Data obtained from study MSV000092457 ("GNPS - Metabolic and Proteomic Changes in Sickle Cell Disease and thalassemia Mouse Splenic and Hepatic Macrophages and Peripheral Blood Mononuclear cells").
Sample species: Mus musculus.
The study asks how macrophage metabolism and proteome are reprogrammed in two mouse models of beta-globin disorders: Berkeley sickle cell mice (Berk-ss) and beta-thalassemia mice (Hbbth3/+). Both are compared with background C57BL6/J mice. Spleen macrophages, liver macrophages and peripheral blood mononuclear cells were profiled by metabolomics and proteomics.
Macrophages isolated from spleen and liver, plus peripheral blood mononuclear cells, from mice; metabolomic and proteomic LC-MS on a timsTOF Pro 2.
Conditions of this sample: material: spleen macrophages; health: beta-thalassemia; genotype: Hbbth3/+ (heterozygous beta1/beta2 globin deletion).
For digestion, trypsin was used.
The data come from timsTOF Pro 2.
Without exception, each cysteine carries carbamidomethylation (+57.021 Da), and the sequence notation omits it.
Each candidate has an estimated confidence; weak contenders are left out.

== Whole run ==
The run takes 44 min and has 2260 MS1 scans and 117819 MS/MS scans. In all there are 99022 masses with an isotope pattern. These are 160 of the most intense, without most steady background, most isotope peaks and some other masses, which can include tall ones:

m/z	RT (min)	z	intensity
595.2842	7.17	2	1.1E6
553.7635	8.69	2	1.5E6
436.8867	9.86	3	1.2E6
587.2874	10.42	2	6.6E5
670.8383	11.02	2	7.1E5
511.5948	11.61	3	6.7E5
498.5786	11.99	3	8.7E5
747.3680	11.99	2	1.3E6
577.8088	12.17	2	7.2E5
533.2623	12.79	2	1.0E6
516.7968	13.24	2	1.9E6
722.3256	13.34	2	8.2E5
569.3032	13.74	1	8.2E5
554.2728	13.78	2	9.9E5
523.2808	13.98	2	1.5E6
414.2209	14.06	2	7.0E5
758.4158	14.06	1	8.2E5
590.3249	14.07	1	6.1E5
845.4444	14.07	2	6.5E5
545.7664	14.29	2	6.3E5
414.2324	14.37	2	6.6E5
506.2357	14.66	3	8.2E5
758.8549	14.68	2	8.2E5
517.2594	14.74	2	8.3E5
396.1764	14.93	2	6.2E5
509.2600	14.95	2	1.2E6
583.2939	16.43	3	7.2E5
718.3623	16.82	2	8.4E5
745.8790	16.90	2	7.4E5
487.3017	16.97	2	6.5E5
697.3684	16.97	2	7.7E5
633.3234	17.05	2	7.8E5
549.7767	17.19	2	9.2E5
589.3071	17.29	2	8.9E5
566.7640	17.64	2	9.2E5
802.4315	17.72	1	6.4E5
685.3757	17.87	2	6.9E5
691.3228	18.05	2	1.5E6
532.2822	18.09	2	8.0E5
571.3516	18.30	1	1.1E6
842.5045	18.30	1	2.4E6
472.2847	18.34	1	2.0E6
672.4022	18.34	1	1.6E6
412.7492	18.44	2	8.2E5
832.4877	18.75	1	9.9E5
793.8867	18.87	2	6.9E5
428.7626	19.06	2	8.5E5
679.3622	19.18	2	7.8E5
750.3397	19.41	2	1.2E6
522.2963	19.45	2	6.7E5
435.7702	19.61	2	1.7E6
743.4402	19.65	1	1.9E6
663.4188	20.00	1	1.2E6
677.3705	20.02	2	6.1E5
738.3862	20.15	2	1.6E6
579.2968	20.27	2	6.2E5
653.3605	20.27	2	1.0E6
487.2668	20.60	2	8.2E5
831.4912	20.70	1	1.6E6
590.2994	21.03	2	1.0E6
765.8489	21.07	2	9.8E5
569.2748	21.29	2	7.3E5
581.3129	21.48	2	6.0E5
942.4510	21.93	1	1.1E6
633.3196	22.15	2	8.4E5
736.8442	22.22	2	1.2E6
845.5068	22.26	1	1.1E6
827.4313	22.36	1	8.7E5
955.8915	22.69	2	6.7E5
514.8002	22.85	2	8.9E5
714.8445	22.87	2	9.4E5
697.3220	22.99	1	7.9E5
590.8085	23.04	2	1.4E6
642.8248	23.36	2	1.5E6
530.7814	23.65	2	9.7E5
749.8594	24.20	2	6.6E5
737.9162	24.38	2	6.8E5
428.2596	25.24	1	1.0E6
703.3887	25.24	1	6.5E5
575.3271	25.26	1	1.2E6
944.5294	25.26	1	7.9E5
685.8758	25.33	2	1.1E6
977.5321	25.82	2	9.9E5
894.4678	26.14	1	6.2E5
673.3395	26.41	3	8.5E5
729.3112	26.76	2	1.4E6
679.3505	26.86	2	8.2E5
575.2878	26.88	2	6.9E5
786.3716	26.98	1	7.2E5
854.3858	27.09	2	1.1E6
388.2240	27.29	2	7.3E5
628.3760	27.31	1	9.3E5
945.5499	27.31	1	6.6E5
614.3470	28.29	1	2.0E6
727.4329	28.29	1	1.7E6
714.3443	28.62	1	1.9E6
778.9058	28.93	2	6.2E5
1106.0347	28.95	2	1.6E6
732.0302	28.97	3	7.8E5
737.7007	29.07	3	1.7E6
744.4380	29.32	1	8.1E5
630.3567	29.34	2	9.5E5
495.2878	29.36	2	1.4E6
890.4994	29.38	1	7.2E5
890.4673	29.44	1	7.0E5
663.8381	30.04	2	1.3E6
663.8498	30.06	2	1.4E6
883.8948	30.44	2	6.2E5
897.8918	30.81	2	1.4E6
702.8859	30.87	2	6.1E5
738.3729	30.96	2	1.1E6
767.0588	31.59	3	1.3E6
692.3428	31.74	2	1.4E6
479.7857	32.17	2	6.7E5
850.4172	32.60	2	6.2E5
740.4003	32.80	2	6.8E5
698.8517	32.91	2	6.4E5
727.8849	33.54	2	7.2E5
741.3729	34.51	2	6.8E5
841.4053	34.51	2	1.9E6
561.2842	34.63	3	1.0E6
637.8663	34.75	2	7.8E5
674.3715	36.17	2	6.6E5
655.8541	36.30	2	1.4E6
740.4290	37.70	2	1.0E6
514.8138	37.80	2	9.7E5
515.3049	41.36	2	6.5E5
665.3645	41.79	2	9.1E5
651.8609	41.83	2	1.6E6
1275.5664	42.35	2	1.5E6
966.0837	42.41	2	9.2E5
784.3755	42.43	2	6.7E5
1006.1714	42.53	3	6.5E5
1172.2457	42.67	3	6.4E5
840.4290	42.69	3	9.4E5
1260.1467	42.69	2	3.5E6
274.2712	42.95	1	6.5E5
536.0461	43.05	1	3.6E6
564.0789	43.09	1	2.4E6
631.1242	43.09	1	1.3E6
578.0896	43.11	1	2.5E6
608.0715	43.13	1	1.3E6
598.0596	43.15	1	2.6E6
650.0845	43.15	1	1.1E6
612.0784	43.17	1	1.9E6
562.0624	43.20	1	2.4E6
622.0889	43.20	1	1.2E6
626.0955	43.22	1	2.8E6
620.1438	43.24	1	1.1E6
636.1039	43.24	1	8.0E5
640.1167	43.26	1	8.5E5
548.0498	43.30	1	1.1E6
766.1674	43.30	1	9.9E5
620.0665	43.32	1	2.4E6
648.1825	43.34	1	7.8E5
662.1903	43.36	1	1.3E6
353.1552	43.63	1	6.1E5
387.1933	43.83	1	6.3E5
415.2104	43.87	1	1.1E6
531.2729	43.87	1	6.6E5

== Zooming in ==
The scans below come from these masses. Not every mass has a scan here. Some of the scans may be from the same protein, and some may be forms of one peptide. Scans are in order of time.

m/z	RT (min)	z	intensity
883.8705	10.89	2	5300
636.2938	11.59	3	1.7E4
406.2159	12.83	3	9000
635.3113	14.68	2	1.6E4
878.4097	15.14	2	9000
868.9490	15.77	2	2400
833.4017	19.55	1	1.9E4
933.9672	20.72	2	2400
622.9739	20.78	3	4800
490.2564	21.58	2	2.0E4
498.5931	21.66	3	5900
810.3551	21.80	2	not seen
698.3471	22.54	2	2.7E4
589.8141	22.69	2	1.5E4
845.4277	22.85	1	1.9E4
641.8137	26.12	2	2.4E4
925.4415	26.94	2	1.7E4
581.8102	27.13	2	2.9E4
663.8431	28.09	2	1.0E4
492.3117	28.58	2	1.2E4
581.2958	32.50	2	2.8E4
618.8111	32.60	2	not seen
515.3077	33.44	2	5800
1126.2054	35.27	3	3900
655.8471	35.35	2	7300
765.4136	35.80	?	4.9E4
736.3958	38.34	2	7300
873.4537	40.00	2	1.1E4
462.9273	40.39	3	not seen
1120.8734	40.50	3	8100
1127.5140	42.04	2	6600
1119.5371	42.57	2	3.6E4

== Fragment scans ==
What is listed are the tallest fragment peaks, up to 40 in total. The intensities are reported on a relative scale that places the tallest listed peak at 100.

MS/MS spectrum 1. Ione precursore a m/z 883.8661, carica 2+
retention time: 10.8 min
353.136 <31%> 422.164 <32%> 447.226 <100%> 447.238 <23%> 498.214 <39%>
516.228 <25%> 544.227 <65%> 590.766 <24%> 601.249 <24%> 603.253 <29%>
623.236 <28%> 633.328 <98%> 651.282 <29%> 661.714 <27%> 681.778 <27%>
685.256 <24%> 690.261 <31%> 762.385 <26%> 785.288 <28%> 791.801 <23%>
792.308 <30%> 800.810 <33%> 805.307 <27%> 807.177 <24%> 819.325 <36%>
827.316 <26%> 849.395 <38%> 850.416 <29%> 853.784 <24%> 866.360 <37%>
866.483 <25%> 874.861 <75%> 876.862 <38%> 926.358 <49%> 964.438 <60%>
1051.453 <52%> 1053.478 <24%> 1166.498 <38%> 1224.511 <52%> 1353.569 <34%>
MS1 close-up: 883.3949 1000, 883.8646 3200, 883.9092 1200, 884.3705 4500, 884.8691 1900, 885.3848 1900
Fragment annotation:
y4+	447.226
a5+	516.228
b5+	544.227
b6+	601.249
y12-H2O++	603.253
y6+	633.328
y7+	762.385
b8-H2O+	785.288
y15++	791.801
y15++ isotope	792.308
y16++	827.316
y8+	849.395
precursor-H2O++	874.861
y9+	964.438
y10+	1051.453
y11+	1166.498
Possible identities:
1. LADDEGDSDSESVGQSR, high, 99%
Source protein: Tyrosine-protein kinase BAZ1B (Baz1b, Q9Z277)

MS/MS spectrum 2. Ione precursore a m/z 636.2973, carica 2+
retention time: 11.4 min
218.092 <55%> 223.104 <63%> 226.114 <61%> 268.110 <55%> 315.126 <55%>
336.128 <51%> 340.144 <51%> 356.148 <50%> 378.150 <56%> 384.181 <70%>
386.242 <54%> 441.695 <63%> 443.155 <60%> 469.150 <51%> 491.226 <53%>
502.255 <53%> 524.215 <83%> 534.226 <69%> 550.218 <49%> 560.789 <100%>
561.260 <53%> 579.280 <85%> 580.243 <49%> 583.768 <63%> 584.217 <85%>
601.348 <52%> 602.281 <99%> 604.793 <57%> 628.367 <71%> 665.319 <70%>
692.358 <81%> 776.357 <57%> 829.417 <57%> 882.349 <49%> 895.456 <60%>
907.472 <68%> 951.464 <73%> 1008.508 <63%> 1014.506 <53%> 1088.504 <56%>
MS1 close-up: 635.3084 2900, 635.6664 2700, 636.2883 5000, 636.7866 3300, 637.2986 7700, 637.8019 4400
Fragment annotation:
y4-CH4SO+	386.242
y5-H2O+	561.260
y5+	579.280
b5+	580.243
y10-H2O++	583.768
y6-CH4SO+	628.367
y6+	692.358
y7+	829.417
Possible identities:
1. SPEEHLEGVM[Oxidation]K, fairly high, 90%
Source protein: Tyrosine-protein kinase BAZ1B (Baz1b, Q9Z277)

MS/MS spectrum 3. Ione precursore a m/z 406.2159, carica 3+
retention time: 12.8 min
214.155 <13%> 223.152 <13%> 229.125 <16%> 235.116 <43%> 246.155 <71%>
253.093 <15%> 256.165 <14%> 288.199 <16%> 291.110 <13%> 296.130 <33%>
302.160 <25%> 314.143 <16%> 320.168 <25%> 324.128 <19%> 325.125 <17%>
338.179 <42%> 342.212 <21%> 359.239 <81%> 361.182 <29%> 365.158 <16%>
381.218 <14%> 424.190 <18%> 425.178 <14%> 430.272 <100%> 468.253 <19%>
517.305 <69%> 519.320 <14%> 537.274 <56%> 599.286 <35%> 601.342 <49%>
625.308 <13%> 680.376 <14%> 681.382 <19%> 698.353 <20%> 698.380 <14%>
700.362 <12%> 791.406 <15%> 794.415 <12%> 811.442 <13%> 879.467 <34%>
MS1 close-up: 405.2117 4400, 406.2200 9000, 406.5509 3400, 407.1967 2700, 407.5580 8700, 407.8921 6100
Fragment annotation:
y2-NH3+	229.125
y2+	246.155
int. ALA	256.165
b3-H2O+	320.168
b3+	338.179
y3-NH3+	342.212
y3+	359.239
int. SHAQ	424.190
y4+	430.272
y5+	517.305
b5+	537.274
y6+	680.376
y7-NH3+	791.406
y8+	879.467
Possible identities:
1. ISHAQYSALAR, high, 99%
Source protein: Syntaxin-11 (Stx11, Q9D3G5)
Looks chimeric with: GIPHLVTHDAR, charge 3, m/z 405.89; its peaks: y3+ 361.182, y5+ 599.286, y6+ 698.353, y7+ 811.442

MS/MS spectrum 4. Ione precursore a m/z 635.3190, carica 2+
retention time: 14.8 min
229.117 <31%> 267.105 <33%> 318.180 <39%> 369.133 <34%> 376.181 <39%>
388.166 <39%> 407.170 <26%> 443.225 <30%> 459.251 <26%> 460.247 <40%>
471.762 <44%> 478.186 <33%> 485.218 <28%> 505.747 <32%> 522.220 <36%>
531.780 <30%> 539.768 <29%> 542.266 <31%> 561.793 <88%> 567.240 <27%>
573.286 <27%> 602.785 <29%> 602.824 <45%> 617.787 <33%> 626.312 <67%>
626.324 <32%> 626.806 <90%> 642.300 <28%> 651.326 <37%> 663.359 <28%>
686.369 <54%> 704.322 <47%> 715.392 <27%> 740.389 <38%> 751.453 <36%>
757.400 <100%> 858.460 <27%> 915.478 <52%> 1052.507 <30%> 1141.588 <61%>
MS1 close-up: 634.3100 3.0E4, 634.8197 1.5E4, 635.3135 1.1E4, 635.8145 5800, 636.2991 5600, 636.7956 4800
Fragment annotation:
y3+	459.251
b6-NH3+	567.240
y4+	573.286
precursor-H2O++	626.312
precursor-NH3++	626.806
y5+	686.369
y6-NH3+	740.389
y6+	757.400
y7+	858.460
y8+	915.478
y10+	1141.588
Possible identities:
1. QPEGTALNHFR, high, 99%
Source protein: Enhancer of mRNA-decapping protein 4 (Edc4, Q3UJB9)

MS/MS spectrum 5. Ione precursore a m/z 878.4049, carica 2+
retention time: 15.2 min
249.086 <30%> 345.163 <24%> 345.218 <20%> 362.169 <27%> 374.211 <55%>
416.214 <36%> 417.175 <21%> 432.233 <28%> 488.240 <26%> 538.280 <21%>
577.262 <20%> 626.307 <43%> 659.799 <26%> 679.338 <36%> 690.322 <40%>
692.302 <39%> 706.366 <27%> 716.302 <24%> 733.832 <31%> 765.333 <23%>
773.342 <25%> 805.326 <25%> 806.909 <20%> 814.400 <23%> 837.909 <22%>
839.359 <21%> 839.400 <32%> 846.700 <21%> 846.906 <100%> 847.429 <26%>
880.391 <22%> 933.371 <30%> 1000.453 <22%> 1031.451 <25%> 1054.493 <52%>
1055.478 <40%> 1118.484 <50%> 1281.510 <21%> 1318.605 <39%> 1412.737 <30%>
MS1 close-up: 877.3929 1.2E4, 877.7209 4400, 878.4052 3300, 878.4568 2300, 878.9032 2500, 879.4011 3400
Fragment annotation:
b3+	374.211
y12++	765.333
y8+	1031.451
y9-CH4SO+	1054.493
y9+	1118.484
y11-CH4SO+	1318.605
Possible identities:
1. ILM[Oxidation]TYSVQDHM[Oxidation]ETR, fairly high, 90%
Source protein: Tyrosine-protein kinase BAZ1B (Baz1b, Q9Z277)

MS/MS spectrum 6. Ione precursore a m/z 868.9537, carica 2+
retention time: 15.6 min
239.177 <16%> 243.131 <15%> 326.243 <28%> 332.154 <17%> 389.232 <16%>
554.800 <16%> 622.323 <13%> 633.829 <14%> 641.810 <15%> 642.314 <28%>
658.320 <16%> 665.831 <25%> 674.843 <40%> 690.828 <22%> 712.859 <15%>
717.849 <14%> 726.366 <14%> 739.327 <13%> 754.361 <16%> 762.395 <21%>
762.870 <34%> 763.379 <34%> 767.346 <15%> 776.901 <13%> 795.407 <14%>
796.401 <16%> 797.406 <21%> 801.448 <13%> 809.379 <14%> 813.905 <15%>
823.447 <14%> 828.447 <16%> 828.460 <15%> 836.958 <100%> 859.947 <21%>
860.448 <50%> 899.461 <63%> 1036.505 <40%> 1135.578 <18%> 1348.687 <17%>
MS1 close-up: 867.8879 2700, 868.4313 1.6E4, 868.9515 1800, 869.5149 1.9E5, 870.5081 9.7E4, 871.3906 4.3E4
Fragment annotation:
int. LE	243.131
b3+	326.243
y3+	389.232
b11-H2O++	622.323
y11++	641.810
b12-H2O++	665.831
b12++	674.843
y13-NH3++	754.361
y7+	762.395
y13++	762.870
precursor-H2O++	859.947
precursor-NH3++	860.448
y8+	899.461
y9+	1036.505
y10+	1135.578
b12+	1348.687
Possible identities:
1. LVLEM[Oxidation]VHHNTASLEK, high, 99%
Source protein: Tyrosine-protein kinase BAZ1B (Baz1b, Q9Z277)

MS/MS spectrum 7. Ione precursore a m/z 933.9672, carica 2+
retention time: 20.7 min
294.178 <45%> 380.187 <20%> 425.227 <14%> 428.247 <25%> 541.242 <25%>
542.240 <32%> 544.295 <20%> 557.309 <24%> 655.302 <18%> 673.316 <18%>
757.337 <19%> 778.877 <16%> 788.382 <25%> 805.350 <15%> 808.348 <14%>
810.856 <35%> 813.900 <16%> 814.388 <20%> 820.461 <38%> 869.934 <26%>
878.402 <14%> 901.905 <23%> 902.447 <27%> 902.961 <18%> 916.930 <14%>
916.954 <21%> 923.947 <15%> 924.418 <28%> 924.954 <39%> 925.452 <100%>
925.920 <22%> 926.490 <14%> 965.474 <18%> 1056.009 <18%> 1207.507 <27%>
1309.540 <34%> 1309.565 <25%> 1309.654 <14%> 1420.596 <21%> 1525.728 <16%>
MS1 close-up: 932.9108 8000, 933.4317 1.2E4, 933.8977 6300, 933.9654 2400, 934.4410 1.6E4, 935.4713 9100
Fragment annotation:
y2+	294.178
int. TKPT	428.247
b6-H2O+	655.302
b6+	673.316
b7-NH3+	757.337
b14-NH3++	778.877
y15++	869.934
b8+	902.447
precursor-H2O++	924.954
precursor-NH3++	925.452
y8+	965.474
y11+	1309.654
Possible identities:
1. QLTSQDTKPTCLAEFK, fairly high, 90%
Source protein: Protein-tyrosine kinase 2-beta (Ptk2b, Q9QVP9)

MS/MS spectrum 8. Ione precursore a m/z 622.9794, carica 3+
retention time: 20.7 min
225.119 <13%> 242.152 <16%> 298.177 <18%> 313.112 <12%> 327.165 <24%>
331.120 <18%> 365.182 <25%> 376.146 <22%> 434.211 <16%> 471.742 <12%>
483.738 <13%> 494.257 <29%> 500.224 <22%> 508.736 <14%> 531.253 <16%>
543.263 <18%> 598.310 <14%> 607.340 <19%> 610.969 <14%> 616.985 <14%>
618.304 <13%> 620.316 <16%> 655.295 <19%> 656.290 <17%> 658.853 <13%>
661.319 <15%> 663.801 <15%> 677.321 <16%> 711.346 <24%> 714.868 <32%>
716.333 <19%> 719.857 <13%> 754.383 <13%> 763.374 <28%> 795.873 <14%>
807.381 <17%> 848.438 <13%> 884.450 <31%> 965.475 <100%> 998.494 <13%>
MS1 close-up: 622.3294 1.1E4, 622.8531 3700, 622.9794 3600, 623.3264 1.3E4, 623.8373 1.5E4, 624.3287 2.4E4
Fragment annotation:
b2+	242.152
y4+	494.257
int. PTCLA	543.263
y5+	607.340
precursor-H2O+++	616.985
b6-H2O+	655.295
b6-NH3+	656.290
b8-H2O+	884.450
y8+	965.475
Possible identities:
1. QLTSQDTKPTCLAEFK, fairly high, 90%
Source protein: Protein-tyrosine kinase 2-beta (Ptk2b, Q9QVP9)

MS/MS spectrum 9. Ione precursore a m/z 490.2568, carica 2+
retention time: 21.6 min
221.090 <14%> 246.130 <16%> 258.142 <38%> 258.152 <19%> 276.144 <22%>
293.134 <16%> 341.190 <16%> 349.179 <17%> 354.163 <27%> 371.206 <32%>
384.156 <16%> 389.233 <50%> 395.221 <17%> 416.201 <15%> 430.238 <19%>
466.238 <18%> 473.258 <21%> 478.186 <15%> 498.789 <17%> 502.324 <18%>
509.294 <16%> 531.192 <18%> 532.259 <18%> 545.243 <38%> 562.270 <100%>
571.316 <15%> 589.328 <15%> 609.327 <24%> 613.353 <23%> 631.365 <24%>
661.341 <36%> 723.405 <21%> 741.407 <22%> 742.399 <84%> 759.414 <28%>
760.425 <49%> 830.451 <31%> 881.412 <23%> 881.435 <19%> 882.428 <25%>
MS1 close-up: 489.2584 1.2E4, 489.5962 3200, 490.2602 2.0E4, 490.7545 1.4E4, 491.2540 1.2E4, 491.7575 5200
Fragment annotation:
y2-H2O+	258.142
y3+	389.233
b4+	478.186
y4+	502.324
y5-H2O+	613.353
y5+	631.365
y6-H2O+	760.425
Possible identities:
1. SNFELLEK, low, 55%
Source protein: Protein-tyrosine kinase 2-beta (Ptk2b, Q9QVP9), if the peptide is right

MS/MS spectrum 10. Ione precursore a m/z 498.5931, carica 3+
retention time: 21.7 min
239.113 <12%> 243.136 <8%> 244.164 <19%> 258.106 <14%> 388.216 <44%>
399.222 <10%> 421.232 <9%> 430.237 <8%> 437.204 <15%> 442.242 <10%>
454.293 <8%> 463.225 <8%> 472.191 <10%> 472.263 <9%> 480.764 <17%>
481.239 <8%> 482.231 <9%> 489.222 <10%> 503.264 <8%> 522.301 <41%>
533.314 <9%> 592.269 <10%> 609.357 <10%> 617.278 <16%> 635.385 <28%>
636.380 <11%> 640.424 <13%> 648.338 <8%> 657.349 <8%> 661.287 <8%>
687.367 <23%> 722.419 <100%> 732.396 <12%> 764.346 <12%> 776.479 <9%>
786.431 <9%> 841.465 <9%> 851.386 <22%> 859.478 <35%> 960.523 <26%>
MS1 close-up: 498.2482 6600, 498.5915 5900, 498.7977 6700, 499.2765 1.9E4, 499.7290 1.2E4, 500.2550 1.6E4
Fragment annotation:
int. TH	239.113
int. QE	258.106
y7-H2O++	421.232
y7++	430.237
y8++	480.764
int. EITH	481.239
y4+	522.301
y5+	635.385
y11-NH3++	657.349
y6+	722.419
y7-H2O+	841.465
y7+	859.478
y8+	960.523
Possible identities:
1. YQEITHSIYLAR, fairly high, 90%
Source protein: Tyrosine-protein kinase BAZ1B (Baz1b, Q9Z277)
Looks chimeric with: LPVALDPGSK, charge 2, m/z 498.79; its peaks: y4+ 388.216, b6+ 609.357, y7+ 687.367, y8+ 786.431

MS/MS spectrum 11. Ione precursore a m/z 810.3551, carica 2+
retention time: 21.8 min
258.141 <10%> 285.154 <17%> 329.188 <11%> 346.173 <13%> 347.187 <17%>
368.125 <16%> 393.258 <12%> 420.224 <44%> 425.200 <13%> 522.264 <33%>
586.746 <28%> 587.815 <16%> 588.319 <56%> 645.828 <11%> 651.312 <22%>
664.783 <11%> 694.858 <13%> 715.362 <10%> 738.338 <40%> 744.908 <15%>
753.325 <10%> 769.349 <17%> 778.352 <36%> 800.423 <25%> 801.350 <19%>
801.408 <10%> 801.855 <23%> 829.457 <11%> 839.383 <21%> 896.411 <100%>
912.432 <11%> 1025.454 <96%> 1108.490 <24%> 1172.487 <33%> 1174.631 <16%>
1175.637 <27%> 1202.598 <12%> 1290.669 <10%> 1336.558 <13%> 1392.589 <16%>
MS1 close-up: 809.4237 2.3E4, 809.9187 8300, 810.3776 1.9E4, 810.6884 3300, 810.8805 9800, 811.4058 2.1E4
Fragment annotation:
b4+	285.154
int. GYM[Oxidation]	368.125
y4+	522.264
y10++	586.746
y5+	651.312
y6+	738.338
y13++	753.325
precursor-CH4SO++	778.352
precursor-H2O++	801.350
precursor-NH3++	801.855
y7+	839.383
y8+	896.411
y9+	1025.454
y10-CH4SO+	1108.490
y10+	1172.487
y12+	1392.589
Possible identities:
1. GGLGYM[Oxidation]EGTSEFEAR, high, 99%
Source protein: Tyrosine-protein kinase BAZ1B (Baz1b, Q9Z277)

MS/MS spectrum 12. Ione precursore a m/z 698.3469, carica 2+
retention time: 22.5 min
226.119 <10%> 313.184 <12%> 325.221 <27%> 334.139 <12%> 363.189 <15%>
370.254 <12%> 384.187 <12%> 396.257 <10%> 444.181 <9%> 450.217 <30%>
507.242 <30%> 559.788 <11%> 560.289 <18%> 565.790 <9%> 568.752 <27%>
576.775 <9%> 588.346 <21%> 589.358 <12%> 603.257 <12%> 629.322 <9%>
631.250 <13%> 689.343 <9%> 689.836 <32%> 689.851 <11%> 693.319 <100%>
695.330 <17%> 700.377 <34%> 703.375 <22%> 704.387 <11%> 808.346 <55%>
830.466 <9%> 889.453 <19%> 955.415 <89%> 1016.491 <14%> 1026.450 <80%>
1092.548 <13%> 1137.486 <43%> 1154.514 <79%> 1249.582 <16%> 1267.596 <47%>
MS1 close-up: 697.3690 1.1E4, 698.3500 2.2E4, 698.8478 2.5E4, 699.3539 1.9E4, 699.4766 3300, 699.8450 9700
Fragment annotation:
int. LQA	313.184
int. AFD	334.139
y3+	363.189
y4+	450.217
y5+	507.242
y10-H2O++	568.752
b5+	588.346
precursor-H2O++	689.343
precursor-NH3++	689.836
y6+	693.319
b6+	703.375
y7+	808.346
b7+	889.453
y8+	955.415
b9-NH3+	1016.491
y9+	1026.450
y10-NH3+	1137.486
y10+	1154.514
b11+	1249.582
y11+	1267.596
Possible identities:
1. KLQAFDWGSSEK, high, 99%
Source protein: Lysosomal acid lipase/cholesteryl ester hydrolase (Lipa, Q9Z0M5)

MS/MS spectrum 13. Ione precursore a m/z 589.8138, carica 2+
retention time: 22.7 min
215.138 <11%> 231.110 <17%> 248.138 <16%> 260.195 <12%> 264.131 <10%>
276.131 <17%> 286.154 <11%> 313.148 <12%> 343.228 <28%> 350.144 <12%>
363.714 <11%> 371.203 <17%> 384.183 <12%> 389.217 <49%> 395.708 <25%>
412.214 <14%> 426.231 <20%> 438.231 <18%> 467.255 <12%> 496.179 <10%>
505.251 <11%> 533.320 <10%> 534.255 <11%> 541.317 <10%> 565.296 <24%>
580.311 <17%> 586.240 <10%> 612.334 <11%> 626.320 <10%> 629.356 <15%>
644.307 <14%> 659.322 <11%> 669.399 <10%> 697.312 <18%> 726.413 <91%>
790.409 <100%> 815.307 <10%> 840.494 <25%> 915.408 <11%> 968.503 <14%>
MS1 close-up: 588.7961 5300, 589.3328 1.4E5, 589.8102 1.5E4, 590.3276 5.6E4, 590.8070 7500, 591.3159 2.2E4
Fragment annotation:
a2+	248.138
y2+	260.195
b2+	276.131
int. PQS	313.148
b3-H2O+	371.203
int. PQSA	384.183
b3+	389.217
y7++	395.708
int. LPQS	426.231
y5+	565.296
y6-CH4SO+	629.356
int. PQSAM[Oxidation]L	644.307
y7-CH4SO+	726.413
y7+	790.409
Possible identities:
1. QFLPQSAM[Oxidation]LK, fairly high, 90%
Source protein: Lysosomal acid lipase/cholesteryl ester hydrolase (Lipa, Q9Z0M5)

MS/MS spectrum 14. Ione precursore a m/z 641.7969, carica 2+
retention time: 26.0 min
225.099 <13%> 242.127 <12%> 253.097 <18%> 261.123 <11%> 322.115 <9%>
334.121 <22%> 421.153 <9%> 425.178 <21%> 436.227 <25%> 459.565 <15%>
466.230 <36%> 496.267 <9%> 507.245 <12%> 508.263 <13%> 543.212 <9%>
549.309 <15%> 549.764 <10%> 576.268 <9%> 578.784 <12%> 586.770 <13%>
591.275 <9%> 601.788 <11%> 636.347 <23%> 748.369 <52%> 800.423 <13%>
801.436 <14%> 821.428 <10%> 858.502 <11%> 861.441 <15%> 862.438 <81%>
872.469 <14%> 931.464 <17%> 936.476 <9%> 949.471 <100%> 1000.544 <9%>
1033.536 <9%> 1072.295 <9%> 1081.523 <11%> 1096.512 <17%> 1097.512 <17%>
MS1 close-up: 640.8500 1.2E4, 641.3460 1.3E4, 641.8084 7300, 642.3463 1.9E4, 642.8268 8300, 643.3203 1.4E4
Fragment annotation:
b2+	334.121
b3+	421.153
y3+	436.227
y8-H2O++	466.230
y4+	549.309
y5+	636.347
y6-NH3+	748.369
y7+	862.438
y8-H2O+	931.464
y8+	949.471
y9+	1096.512
y9+ isotope	1097.512
Possible identities:
1. WM[Oxidation]SPESINFR, high, 99%
Source protein: Protein-tyrosine kinase 2-beta (Ptk2b, Q9QVP9)

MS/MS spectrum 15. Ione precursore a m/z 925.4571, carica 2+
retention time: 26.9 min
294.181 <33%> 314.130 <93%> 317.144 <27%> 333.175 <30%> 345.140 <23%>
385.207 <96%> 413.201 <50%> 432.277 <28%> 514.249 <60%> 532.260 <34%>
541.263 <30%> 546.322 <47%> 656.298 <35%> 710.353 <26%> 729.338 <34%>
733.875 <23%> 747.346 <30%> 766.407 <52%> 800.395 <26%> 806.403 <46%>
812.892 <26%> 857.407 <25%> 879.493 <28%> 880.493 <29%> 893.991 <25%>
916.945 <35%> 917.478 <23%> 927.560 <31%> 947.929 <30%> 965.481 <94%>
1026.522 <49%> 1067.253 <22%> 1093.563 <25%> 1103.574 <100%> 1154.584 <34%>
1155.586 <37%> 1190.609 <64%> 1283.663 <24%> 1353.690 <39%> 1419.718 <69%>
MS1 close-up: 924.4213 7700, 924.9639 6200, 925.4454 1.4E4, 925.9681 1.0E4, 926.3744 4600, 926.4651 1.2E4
Compared with scan 7, the neutral mass is about 17.02 Da lighter. Recurring here: that scan's y2+ and y8+. Moved by the same mass: scan 7's b6+ to 656.298.
Fragment annotation:
y2+	294.181
int. TSQ	317.144
int. QDT	345.140
b4+	413.201
b5+	541.263
b6+	656.298
y12-H2O++	710.353
precursor-NH3++	916.945
y8+	965.481
y9+	1093.563
y12-H2O+	1419.718
Possible identities:
1. [Gln->pyro-Glu]-QLTSQDTKPTCLAEFK, fairly high, 90%
Source protein: Protein-tyrosine kinase 2-beta (Ptk2b, Q9QVP9)
Looks chimeric with: VVGELAQQM[Oxidation]IGYNLATK, charge 2, m/z 925.99; its peaks: b4+ 385.207, y5+ 546.322, y7+ 766.407, y8+ 879.493, y9+ 1026.522, y10+ 1154.584, y12+ 1353.690

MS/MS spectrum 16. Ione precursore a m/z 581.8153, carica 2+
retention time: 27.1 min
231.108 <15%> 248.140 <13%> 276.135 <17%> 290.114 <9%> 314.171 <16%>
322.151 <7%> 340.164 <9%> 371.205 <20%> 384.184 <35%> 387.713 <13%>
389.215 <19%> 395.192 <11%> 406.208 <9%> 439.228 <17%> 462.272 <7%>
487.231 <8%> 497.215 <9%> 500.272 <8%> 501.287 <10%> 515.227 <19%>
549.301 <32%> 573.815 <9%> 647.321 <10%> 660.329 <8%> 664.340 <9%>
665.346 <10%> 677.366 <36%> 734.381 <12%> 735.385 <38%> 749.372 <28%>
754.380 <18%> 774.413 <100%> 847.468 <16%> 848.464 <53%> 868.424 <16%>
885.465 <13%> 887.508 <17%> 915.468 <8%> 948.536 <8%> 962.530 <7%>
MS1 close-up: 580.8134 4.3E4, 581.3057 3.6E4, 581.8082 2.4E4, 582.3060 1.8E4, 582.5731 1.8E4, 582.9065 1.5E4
Relative to scan 13, this peptide measures about 16.00 Da lighter. Recurring here: that scan's b2+ and b3+. Moved by the same mass, divided by the ion's charge: that scan's y5+ to 549.301, y7+ to 774.413, y7++ to 387.713.
Fragment annotation:
a2+	248.140
b2+	276.135
int. SAM	290.114
b3-H2O+	371.205
int. PQSA	384.184
y7++	387.713
b3+	389.215
y4+	462.272
int. PQSAM	515.227
y5+	549.301
y6-NH3+	660.329
y6+	677.366
b7-H2O+	754.380
y7+	774.413
y8+	887.508
Possible identities:
1. QFLPQSAMLK, high, 99%
Source protein: Lysosomal acid lipase/cholesteryl ester hydrolase (Lipa, Q9Z0M5)

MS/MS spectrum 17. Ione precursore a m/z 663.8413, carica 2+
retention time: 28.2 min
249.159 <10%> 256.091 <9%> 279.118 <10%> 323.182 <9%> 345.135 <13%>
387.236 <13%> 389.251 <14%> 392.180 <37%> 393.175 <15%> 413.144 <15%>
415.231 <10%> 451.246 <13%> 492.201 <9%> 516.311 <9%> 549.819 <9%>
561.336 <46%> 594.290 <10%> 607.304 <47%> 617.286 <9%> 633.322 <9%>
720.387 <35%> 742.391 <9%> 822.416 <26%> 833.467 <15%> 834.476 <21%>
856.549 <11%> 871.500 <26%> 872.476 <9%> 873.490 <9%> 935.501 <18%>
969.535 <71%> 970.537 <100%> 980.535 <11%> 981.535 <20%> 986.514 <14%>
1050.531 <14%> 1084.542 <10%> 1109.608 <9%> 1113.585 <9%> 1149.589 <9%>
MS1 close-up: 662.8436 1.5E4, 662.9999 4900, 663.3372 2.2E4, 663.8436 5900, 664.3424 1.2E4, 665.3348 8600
Fragment annotation:
a2+	249.159
b3+	392.180
int. PAFV	415.231
y5+	561.336
y10++	607.304
y7+	822.416
y8-CH4SO+	871.500
y8+	935.501
y9+	1050.531
y10-CH4SO+	1149.589
Possible identities:
1. LYDLNM[Oxidation]PAFVK, high, 99%
Source protein: SH2/SH3 adapter protein Nck1 (Nck1, Q99M51)

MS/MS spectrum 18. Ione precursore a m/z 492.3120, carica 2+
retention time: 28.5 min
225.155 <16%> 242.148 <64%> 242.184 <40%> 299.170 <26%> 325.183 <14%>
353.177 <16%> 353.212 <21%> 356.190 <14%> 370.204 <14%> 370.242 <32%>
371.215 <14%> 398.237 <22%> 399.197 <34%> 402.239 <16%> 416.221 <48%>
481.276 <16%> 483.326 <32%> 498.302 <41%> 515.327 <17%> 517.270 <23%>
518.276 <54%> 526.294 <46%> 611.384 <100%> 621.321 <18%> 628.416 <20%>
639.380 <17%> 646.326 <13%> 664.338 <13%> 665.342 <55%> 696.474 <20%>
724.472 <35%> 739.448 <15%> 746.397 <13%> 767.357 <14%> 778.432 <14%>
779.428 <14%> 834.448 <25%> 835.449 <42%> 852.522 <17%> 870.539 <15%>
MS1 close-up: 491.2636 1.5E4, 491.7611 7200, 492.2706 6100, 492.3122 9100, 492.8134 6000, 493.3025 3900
Fragment annotation:
b2-NH3+	225.155
y2-H2O+	242.148
b2+	242.184
int. QIG	299.170
b3-NH3+	353.212
int. QIGA	370.204
b3+	370.242
b4+	483.326
b6+	611.384
a7+	696.474
b7+	724.472
b8+	852.522
y8+	870.539
Possible identities:
1. LKQIGALQL, high, 99%
Source protein: Glutaredoxin-1 (Glrx, Q9QUH0)

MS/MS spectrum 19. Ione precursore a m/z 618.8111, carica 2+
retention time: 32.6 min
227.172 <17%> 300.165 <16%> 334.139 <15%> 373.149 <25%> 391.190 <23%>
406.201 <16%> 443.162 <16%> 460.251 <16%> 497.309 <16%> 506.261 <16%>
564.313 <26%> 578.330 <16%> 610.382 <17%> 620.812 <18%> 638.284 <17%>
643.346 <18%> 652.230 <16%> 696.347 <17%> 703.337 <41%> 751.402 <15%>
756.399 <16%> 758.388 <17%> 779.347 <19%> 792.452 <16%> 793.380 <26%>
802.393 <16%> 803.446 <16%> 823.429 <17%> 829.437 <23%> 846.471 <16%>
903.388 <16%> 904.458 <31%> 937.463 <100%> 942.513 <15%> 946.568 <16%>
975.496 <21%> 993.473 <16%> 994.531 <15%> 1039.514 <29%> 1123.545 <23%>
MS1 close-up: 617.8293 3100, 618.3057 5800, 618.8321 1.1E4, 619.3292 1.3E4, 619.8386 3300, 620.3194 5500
Fragment annotation:
b2+	300.165
y7+	751.402
y9+	937.463
y10+	1123.545
Possible identities:
1. IWDAFLSEGAK, fairly high, 90%
Source protein: Carabin (Tbc1d10c, Q8C9V1)

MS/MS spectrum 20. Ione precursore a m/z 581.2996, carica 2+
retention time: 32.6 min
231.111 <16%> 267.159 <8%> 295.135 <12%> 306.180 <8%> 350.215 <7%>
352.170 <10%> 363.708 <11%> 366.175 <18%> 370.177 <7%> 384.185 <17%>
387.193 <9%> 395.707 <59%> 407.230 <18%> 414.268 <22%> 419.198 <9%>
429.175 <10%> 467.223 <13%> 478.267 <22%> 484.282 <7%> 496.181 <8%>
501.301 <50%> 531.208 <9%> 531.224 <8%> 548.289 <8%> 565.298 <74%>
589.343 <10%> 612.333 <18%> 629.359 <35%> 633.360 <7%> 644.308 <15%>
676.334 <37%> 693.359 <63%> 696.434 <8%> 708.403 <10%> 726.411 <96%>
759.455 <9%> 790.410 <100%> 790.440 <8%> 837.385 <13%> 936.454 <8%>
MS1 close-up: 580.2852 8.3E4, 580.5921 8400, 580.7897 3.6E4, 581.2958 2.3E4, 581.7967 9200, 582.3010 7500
Against scan 13, the neutral mass is about 17.03 Da lighter. Recurring here: that scan's y5+, y7+ and y7++.
Fragment annotation:
a2+	231.111
y7-CH4SO++	363.708
int. PQSA	384.185
y7-NH3++	387.193
y7++	395.707
y3+	407.230
y4-CH4SO+	414.268
y4+	478.267
y5-CH4SO+	501.301
int. PQSAM[Oxidation]	531.224
y5+	565.298
y6-CH4SO+	629.359
int. PQSAM[Oxidation]L	644.308
y6-NH3+	676.334
y6+	693.359
y7-CH4SO+	726.411
y7+	790.410
Possible identities:
1. [Gln->pyro-Glu]-QFLPQSAM[Oxidation]LK, high, 99%
Source protein: Lysosomal acid lipase/cholesteryl ester hydrolase (Lipa, Q9Z0M5)

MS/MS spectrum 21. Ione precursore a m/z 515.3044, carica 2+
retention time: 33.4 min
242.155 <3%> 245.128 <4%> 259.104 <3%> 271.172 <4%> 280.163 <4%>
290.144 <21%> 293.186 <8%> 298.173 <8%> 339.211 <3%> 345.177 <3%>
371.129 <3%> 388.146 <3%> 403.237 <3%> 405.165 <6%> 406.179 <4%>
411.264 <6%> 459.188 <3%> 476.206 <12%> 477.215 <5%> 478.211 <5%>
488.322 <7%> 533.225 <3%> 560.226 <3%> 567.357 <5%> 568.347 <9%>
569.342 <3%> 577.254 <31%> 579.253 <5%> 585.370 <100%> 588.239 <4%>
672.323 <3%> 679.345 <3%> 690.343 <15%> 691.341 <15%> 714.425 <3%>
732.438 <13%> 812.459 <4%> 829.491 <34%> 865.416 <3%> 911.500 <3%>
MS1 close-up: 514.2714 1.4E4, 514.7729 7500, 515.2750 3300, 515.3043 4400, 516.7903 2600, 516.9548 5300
Fragment annotation:
int. PF	245.128
y2-NH3+	271.172
b3-H2O+	280.163
y5++	293.186
b3+	298.173
y4+	488.322
y5-H2O+	567.357
y5-NH3+	568.347
y5+	585.370
y6-H2O+	714.425
y6+	732.438
y7-NH3+	812.459
y7+	829.491
Possible identities:
1. SLPFPTVLR, high, 99%
Source protein: Carabin (Tbc1d10c, Q8C9V1)

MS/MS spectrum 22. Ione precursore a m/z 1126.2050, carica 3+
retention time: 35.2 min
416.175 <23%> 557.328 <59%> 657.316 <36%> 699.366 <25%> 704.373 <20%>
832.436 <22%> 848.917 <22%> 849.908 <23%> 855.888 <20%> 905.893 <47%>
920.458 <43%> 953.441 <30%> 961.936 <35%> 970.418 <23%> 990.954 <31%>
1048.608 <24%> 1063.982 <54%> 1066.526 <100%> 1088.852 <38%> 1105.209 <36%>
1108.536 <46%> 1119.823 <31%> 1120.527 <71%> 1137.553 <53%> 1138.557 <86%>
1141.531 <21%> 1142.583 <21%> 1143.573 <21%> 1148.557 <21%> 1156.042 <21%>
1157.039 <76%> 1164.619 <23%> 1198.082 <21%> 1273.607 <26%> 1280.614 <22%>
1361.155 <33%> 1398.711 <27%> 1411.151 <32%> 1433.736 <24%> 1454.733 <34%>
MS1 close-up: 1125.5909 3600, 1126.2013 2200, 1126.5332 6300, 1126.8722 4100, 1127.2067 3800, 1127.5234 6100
Fragment annotation:
b4+	416.175
y5+	557.328
b6+	657.316
y12++	699.366
y6+	704.373
y7+	832.436
b17-NH3++	953.441
b17++	961.936
b19++	1063.982
y9+	1066.526
b20++	1120.527
y10+	1137.553
b21++	1156.042
y13+	1454.733
Possible identities:
1. TGQEQIYYVGHSQGCTIGFIAFSQM[Oxidation]PELAK, fairly high, 90%
Source protein: Lysosomal acid lipase/cholesteryl ester hydrolase (Lipa, Q9Z0M5)

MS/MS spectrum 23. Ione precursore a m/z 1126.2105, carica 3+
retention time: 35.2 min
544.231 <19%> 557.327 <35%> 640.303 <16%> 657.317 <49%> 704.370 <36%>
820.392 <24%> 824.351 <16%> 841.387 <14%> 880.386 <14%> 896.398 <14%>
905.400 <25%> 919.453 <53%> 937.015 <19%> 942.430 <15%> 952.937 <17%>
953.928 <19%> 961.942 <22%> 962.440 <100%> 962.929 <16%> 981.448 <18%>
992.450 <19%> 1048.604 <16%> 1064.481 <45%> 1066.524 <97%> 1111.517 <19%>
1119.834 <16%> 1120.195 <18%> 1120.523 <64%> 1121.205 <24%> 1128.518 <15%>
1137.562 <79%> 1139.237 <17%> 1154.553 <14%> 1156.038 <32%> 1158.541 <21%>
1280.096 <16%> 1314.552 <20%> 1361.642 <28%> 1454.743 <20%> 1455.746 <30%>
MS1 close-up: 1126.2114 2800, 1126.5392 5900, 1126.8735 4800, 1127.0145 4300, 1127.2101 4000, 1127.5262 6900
The same precursor as scan 22 and at about the same time. Shared peaks include scan 22's b17++, b20++, b21++, y5+, y6+, y9+, y10+ and y13+.
Fragment annotation:
b5+	544.231
y5+	557.327
b6-NH3+	640.303
b6+	657.317
y6+	704.370
b7+	820.392
b16-H2O++	896.398
b16++	905.400
y8+	919.453
b17-H2O++	952.937
b17++	961.942
b18-H2O++	981.448
y9+	1066.524
b20-H2O++	1111.517
precursor-H2O+++	1120.195
b20++	1120.523
y10+	1137.562
b21++	1156.038
y13+	1454.743
y13+ isotope	1455.746
Possible identities:
1. TGQEQIYYVGHSQGCTIGFIAFSQM[Oxidation]PELAK, fairly high, 90%
Source protein: Lysosomal acid lipase/cholesteryl ester hydrolase (Lipa, Q9Z0M5)

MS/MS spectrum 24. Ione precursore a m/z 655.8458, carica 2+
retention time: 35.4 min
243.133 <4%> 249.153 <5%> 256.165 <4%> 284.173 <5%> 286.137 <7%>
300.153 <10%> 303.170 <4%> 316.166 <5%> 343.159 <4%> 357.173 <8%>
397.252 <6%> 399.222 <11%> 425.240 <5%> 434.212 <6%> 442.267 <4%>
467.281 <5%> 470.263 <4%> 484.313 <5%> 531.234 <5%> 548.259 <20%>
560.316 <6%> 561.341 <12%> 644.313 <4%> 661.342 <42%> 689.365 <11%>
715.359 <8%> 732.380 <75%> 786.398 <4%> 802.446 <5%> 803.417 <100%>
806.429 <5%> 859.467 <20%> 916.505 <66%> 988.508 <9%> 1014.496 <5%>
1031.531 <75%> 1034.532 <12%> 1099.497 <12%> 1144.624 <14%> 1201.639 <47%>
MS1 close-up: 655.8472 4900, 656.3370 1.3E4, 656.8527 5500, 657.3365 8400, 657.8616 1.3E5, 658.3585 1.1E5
Relative to scan 17, this peptide measures about 15.99 Da lighter. Recurring here: scan 17's y5+. Moved by the same mass: scan 17's y7+ to 806.429, y9+ to 1034.532.
Fragment annotation:
y5+	561.341
y7+	806.429
y9+	1034.532
Possible identities:
1. LYDLNMPAFVK, fairly high, 90%
Source protein: SH2/SH3 adapter protein Nck1 (Nck1, Q99M51)

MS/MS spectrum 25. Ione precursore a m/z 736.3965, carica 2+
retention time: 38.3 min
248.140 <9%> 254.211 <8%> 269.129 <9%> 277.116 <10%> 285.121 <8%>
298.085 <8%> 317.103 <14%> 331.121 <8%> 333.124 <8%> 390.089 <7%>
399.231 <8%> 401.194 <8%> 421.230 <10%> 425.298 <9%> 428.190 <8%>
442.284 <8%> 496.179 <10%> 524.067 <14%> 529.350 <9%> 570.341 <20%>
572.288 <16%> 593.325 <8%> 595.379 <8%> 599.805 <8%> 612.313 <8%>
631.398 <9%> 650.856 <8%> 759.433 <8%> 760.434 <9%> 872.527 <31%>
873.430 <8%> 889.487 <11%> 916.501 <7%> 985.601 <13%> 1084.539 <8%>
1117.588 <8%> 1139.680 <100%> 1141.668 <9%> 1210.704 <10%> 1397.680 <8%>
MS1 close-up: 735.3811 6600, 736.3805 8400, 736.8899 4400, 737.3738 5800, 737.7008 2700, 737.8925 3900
Fragment annotation:
b3+	333.124
y4-NH3+	399.231
y5+	529.350
y11++	570.341
y7+	759.433
y8+	872.527
y9+	985.601
y11+	1139.680
Possible identities:
1. TACPGLLETLGALR, fairly high, 90%
Source protein: Carabin (Tbc1d10c, Q8C9V1)

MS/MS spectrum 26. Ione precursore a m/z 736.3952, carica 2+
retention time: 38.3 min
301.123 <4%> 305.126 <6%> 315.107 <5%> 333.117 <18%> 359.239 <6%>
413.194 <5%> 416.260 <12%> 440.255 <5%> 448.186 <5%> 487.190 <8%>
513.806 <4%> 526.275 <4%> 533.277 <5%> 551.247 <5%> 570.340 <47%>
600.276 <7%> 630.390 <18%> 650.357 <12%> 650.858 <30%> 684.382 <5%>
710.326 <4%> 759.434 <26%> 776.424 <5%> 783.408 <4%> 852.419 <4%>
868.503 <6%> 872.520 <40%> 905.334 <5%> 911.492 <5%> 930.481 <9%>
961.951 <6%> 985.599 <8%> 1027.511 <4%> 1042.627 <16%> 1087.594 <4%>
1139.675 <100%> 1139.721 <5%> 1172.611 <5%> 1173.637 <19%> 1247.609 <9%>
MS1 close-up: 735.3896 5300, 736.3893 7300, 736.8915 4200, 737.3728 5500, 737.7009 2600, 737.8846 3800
Same precursor as scan 25 and at about the same time. Recurring here: scan 25's b3+, y7+, y8+, y9+, y11+ and y11++.
Fragment annotation:
a3+	305.126
b3-H2O+	315.107
b3+	333.117
y3+	359.239
y4+	416.260
b5+	487.190
y11++	570.340
b6+	600.276
y6+	630.390
y12++	650.357
y7+	759.434
y8+	872.520
y9+	985.599
y10+	1042.627
y11+	1139.675
Possible identities:
1. TACPGLLETLGALR, high, 99%
Source protein: Carabin (Tbc1d10c, Q8C9V1)

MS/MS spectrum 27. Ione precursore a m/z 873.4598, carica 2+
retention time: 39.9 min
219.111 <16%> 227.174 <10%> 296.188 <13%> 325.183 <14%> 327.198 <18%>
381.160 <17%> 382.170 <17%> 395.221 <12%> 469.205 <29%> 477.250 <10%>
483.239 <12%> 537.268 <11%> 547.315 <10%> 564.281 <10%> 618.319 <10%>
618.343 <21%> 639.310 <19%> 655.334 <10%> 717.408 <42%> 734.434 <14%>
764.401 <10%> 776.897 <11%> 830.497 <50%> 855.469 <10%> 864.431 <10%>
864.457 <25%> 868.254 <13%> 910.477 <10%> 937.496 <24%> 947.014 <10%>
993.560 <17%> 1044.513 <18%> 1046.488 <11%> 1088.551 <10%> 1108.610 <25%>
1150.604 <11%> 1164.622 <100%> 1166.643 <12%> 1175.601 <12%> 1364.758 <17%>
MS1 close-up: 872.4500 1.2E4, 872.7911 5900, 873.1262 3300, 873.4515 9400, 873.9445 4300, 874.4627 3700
Fragment annotation:
b2+	219.111
b3+	382.170
b4+	469.205
y5+	547.315
b5-H2O+	564.281
y6+	618.343
b6+	639.310
y7+	717.408
y14++	764.401
y8+	830.497
precursor-H2O++	864.457
y9+	993.560
y11+	1164.622
y13+	1364.758
Possible identities:
1. AFYSLGNYLVASEIAK, high, 99%
Source protein: UMP-CMP kinase 2, mitochondrial (Cmpk2, Q3U5Q7)

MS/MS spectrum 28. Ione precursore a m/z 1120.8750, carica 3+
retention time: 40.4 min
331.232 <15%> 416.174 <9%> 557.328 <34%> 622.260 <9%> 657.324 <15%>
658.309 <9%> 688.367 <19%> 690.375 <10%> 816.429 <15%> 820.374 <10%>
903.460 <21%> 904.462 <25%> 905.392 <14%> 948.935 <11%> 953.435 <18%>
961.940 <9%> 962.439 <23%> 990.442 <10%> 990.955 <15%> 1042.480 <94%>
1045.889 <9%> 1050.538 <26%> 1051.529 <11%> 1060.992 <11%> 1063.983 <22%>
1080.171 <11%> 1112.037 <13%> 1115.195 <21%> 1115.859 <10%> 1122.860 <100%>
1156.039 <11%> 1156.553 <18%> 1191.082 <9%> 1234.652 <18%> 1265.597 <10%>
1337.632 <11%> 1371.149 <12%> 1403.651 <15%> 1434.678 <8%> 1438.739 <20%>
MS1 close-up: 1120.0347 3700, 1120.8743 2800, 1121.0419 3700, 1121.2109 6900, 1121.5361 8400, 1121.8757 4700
Against scan 22, this peptide measures about 15.99 Da lighter. The peaks in common include that scan's b4+, b6+, b17++, b19++, b21++ and y5+. Moved by the same mass: that scan's y6+ to 688.367, y7+ to 816.429, y9+ to 1050.538, y13+ to 1438.739.
Fragment annotation:
y3+	331.232
b4+	416.174
y5+	557.328
b6+	657.324
y6+	688.367
y7+	816.429
b7+	820.374
y8+	903.460
b16++	905.392
b17-NH3++	953.435
b17++	961.940
b18++	990.442
y9+	1050.538
b19++	1063.983
precursor-NH3+++	1115.195
b21++	1156.039
y11+	1234.652
y13+	1438.739
Possible identities:
1. TGQEQIYYVGHSQGCTIGFIAFSQMPELAK, fairly high, 90%
Source protein: Lysosomal acid lipase/cholesteryl ester hydrolase (Lipa, Q9Z0M5)

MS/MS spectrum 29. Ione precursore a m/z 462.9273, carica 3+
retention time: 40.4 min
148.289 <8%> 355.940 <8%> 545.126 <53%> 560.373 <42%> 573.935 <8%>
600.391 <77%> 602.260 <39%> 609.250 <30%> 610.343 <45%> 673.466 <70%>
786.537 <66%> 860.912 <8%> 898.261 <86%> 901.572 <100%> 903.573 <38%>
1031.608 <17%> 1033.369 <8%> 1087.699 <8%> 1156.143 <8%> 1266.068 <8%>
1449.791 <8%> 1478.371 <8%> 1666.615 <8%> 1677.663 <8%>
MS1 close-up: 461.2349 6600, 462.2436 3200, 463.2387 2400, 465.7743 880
Fragment annotation:
y5+	560.373
y6+	673.466
y7+	786.537
y8+	901.572
Possible identities:
1. DGAIEDIITALKK, fairly high, 90%
Source protein: Formin-like protein 2 (Fmnl2, A2APV2)

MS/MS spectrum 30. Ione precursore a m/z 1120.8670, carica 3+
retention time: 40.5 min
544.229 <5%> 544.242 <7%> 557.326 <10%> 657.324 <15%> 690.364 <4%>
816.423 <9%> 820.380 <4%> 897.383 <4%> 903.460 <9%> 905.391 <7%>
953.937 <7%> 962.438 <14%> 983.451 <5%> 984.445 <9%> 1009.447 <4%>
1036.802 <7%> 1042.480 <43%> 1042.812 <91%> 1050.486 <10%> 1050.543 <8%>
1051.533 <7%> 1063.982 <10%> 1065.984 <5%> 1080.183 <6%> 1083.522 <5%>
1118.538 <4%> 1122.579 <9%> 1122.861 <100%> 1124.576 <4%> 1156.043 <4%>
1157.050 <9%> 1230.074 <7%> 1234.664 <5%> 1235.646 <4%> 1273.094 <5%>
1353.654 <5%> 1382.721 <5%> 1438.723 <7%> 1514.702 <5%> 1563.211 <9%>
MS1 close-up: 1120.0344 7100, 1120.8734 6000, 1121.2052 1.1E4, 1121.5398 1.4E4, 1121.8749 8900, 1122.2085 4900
The same precursor as scan 28 and at about the same time. Recurring here: scan 28's b19++, b21++, y5+, y7+, y8+, y9+, y11+ and y13+.
Fragment annotation:
b5+	544.242
y5+	557.326
b6+	657.324
y7+	816.423
b7+	820.380
y8+	903.460
b16++	905.391
b8+	983.451
y9+	1050.543
b19++	1063.982
b21++	1156.043
y11+	1234.664
b23++	1273.094
y13+	1438.723
b28-H2O++	1563.211
Possible identities:
1. TGQEQIYYVGHSQGCTIGFIAFSQMPELAK, fairly high, 90%
Source protein: Lysosomal acid lipase/cholesteryl ester hydrolase (Lipa, Q9Z0M5)

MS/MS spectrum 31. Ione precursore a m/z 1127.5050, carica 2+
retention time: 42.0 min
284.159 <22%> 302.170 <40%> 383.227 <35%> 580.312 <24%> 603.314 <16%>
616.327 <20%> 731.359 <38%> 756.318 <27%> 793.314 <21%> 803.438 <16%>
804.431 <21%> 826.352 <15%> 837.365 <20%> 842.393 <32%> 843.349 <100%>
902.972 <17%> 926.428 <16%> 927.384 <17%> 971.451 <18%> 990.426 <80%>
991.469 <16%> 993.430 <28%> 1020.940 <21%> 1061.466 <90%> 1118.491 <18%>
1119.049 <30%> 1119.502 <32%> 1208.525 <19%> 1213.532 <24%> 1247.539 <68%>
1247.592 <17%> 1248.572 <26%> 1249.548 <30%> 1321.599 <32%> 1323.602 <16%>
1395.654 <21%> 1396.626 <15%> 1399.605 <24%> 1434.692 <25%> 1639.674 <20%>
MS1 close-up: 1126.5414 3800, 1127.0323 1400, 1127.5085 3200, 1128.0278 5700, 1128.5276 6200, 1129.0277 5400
Fragment annotation:
b3-H2O+	284.159
b3+	302.170
b4-H2O+	383.227
b6+	616.327
b7+	731.359
y6+	756.318
b8-H2O+	842.393
y7+	843.349
y8-CH4SO+	926.428
y15++	927.384
y8+	990.426
y9+	1061.466
precursor-H2O++	1118.491
y10+	1247.539
Possible identities:
1. TLSVSQDEFWAFSFDEM[Oxidation]AK, high, 99%
Source protein: Lysosomal acid lipase/cholesteryl ester hydrolase (Lipa, Q9Z0M5)

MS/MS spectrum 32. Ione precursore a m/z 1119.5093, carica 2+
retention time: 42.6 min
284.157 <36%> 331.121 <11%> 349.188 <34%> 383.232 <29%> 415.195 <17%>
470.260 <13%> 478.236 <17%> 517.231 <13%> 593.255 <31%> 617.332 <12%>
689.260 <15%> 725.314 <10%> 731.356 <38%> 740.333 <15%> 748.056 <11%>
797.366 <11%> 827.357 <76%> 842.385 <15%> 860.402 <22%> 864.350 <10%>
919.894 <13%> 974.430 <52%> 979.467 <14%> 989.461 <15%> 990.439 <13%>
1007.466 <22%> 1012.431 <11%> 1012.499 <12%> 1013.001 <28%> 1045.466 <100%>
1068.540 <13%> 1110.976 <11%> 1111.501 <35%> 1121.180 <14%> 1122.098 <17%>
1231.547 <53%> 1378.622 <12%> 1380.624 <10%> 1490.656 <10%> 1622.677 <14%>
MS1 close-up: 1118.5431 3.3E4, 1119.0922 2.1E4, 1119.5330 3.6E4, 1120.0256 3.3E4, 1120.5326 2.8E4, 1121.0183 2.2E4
Relative to scan 31, this peptide measures about 15.99 Da lighter. Recurring here: that scan's b7+. Moved by the same mass: scan 31's y6+ to 740.333, y7+ to 827.357, y8+ to 974.430, y9+ to 1045.466, y10+ to 1231.547.
Fragment annotation:
b3-H2O+	284.157
y3+	349.188
b4-H2O+	383.232
b5-H2O+	470.260
y4+	478.236
y5+	593.255
b7+	731.356
y6+	740.333
y7+	827.357
b8-H2O+	842.385
b8+	860.402
y8+	974.430
a9+	979.467
b9-H2O+	989.461
b9-NH3+	990.439
b9+	1007.466
y17++	1012.431
y9+	1045.466
precursor-NH3++	1110.976
y10+	1231.547
y11+	1378.622
y12-NH3+	1490.656
y13+	1622.677
Possible identities:
1. TLSVSQDEFWAFSFDEMAK, high, 99%
Source protein: Lysosomal acid lipase/cholesteryl ester hydrolase (Lipa, Q9Z0M5)

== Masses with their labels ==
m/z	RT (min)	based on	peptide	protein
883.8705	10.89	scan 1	LADDEGDSDSESVGQSR	Baz1b
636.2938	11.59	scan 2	SPEEHLEGVM[Oxidation]K	Baz1b
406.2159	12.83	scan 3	ISHAQYSALAR	Stx11
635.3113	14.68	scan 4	QPEGTALNHFR	Edc4
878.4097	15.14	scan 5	ILM[Oxidation]TYSVQDHM[Oxidation]ETR	Baz1b
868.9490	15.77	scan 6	LVLEM[Oxidation]VHHNTASLEK	Baz1b
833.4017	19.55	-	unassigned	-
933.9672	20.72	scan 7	QLTSQDTKPTCLAEFK	Ptk2b
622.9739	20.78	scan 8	QLTSQDTKPTCLAEFK	Ptk2b
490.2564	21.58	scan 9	SNFELLEK (uncertain)	Ptk2b, if the peptide is right
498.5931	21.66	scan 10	YQEITHSIYLAR	Baz1b
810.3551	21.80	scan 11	GGLGYM[Oxidation]EGTSEFEAR	Baz1b
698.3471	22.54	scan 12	KLQAFDWGSSEK	Lipa
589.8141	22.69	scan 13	QFLPQSAM[Oxidation]LK	Lipa
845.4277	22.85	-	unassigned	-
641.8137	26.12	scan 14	WM[Oxidation]SPESINFR	Ptk2b
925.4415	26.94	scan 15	[Gln->pyro-Glu]-QLTSQDTKPTCLAEFK	Ptk2b
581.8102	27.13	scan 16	QFLPQSAMLK	Lipa
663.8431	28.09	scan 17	LYDLNM[Oxidation]PAFVK	Nck1
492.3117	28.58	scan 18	LKQIGALQL	Glrx
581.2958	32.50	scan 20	[Gln->pyro-Glu]-QFLPQSAM[Oxidation]LK	Lipa
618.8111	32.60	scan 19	IWDAFLSEGAK	Tbc1d10c
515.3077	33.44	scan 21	SLPFPTVLR	Tbc1d10c
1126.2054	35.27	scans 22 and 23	TGQEQIYYVGHSQGCTIGFIAFSQM[Oxidation]PELAK	Lipa
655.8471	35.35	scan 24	LYDLNMPAFVK	Nck1
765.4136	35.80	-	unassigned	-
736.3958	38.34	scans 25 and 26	TACPGLLETLGALR	Tbc1d10c
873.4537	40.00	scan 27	AFYSLGNYLVASEIAK	Cmpk2
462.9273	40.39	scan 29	DGAIEDIITALKK	Fmnl2
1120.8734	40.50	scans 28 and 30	TGQEQIYYVGHSQGCTIGFIAFSQMPELAK	Lipa
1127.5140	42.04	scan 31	TLSVSQDEFWAFSFDEM[Oxidation]AK	Lipa
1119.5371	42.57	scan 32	TLSVSQDEFWAFSFDEMAK	Lipa

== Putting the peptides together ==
- Scans 1, 2, 5, 6, 10 and 11: 6 peptides of Tyrosine-protein kinase BAZ1B (Baz1b, Q9Z277). These scans cover residues 87-101, 361-371, 757-770, 1025-1036, 1069-1083 and 1457-1473 of its 1479 residues.
- Scans 7, 8, 14 and 15: 2 peptides of Protein-tyrosine kinase 2-beta (Ptk2b, Q9QVP9). These scans cover residues 288-303 and 591-600 of its 1009 residues. Scan 9 may belong here too.
- Scans 12, 13, 16, 20, 22, 23, 28, 30, 31 and 32: 4 peptides of Lysosomal acid lipase/cholesteryl ester hydrolase (Lipa, Q9Z0M5). These scans cover residues 129-147, 161-190, 230-239 and 302-313 of its 397 residues.
- Scans 19, 21, 25 and 26: 3 peptides of Carabin (Tbc1d10c, Q8C9V1). These scans cover residues 261-280 and 301-314 of its 444 residues.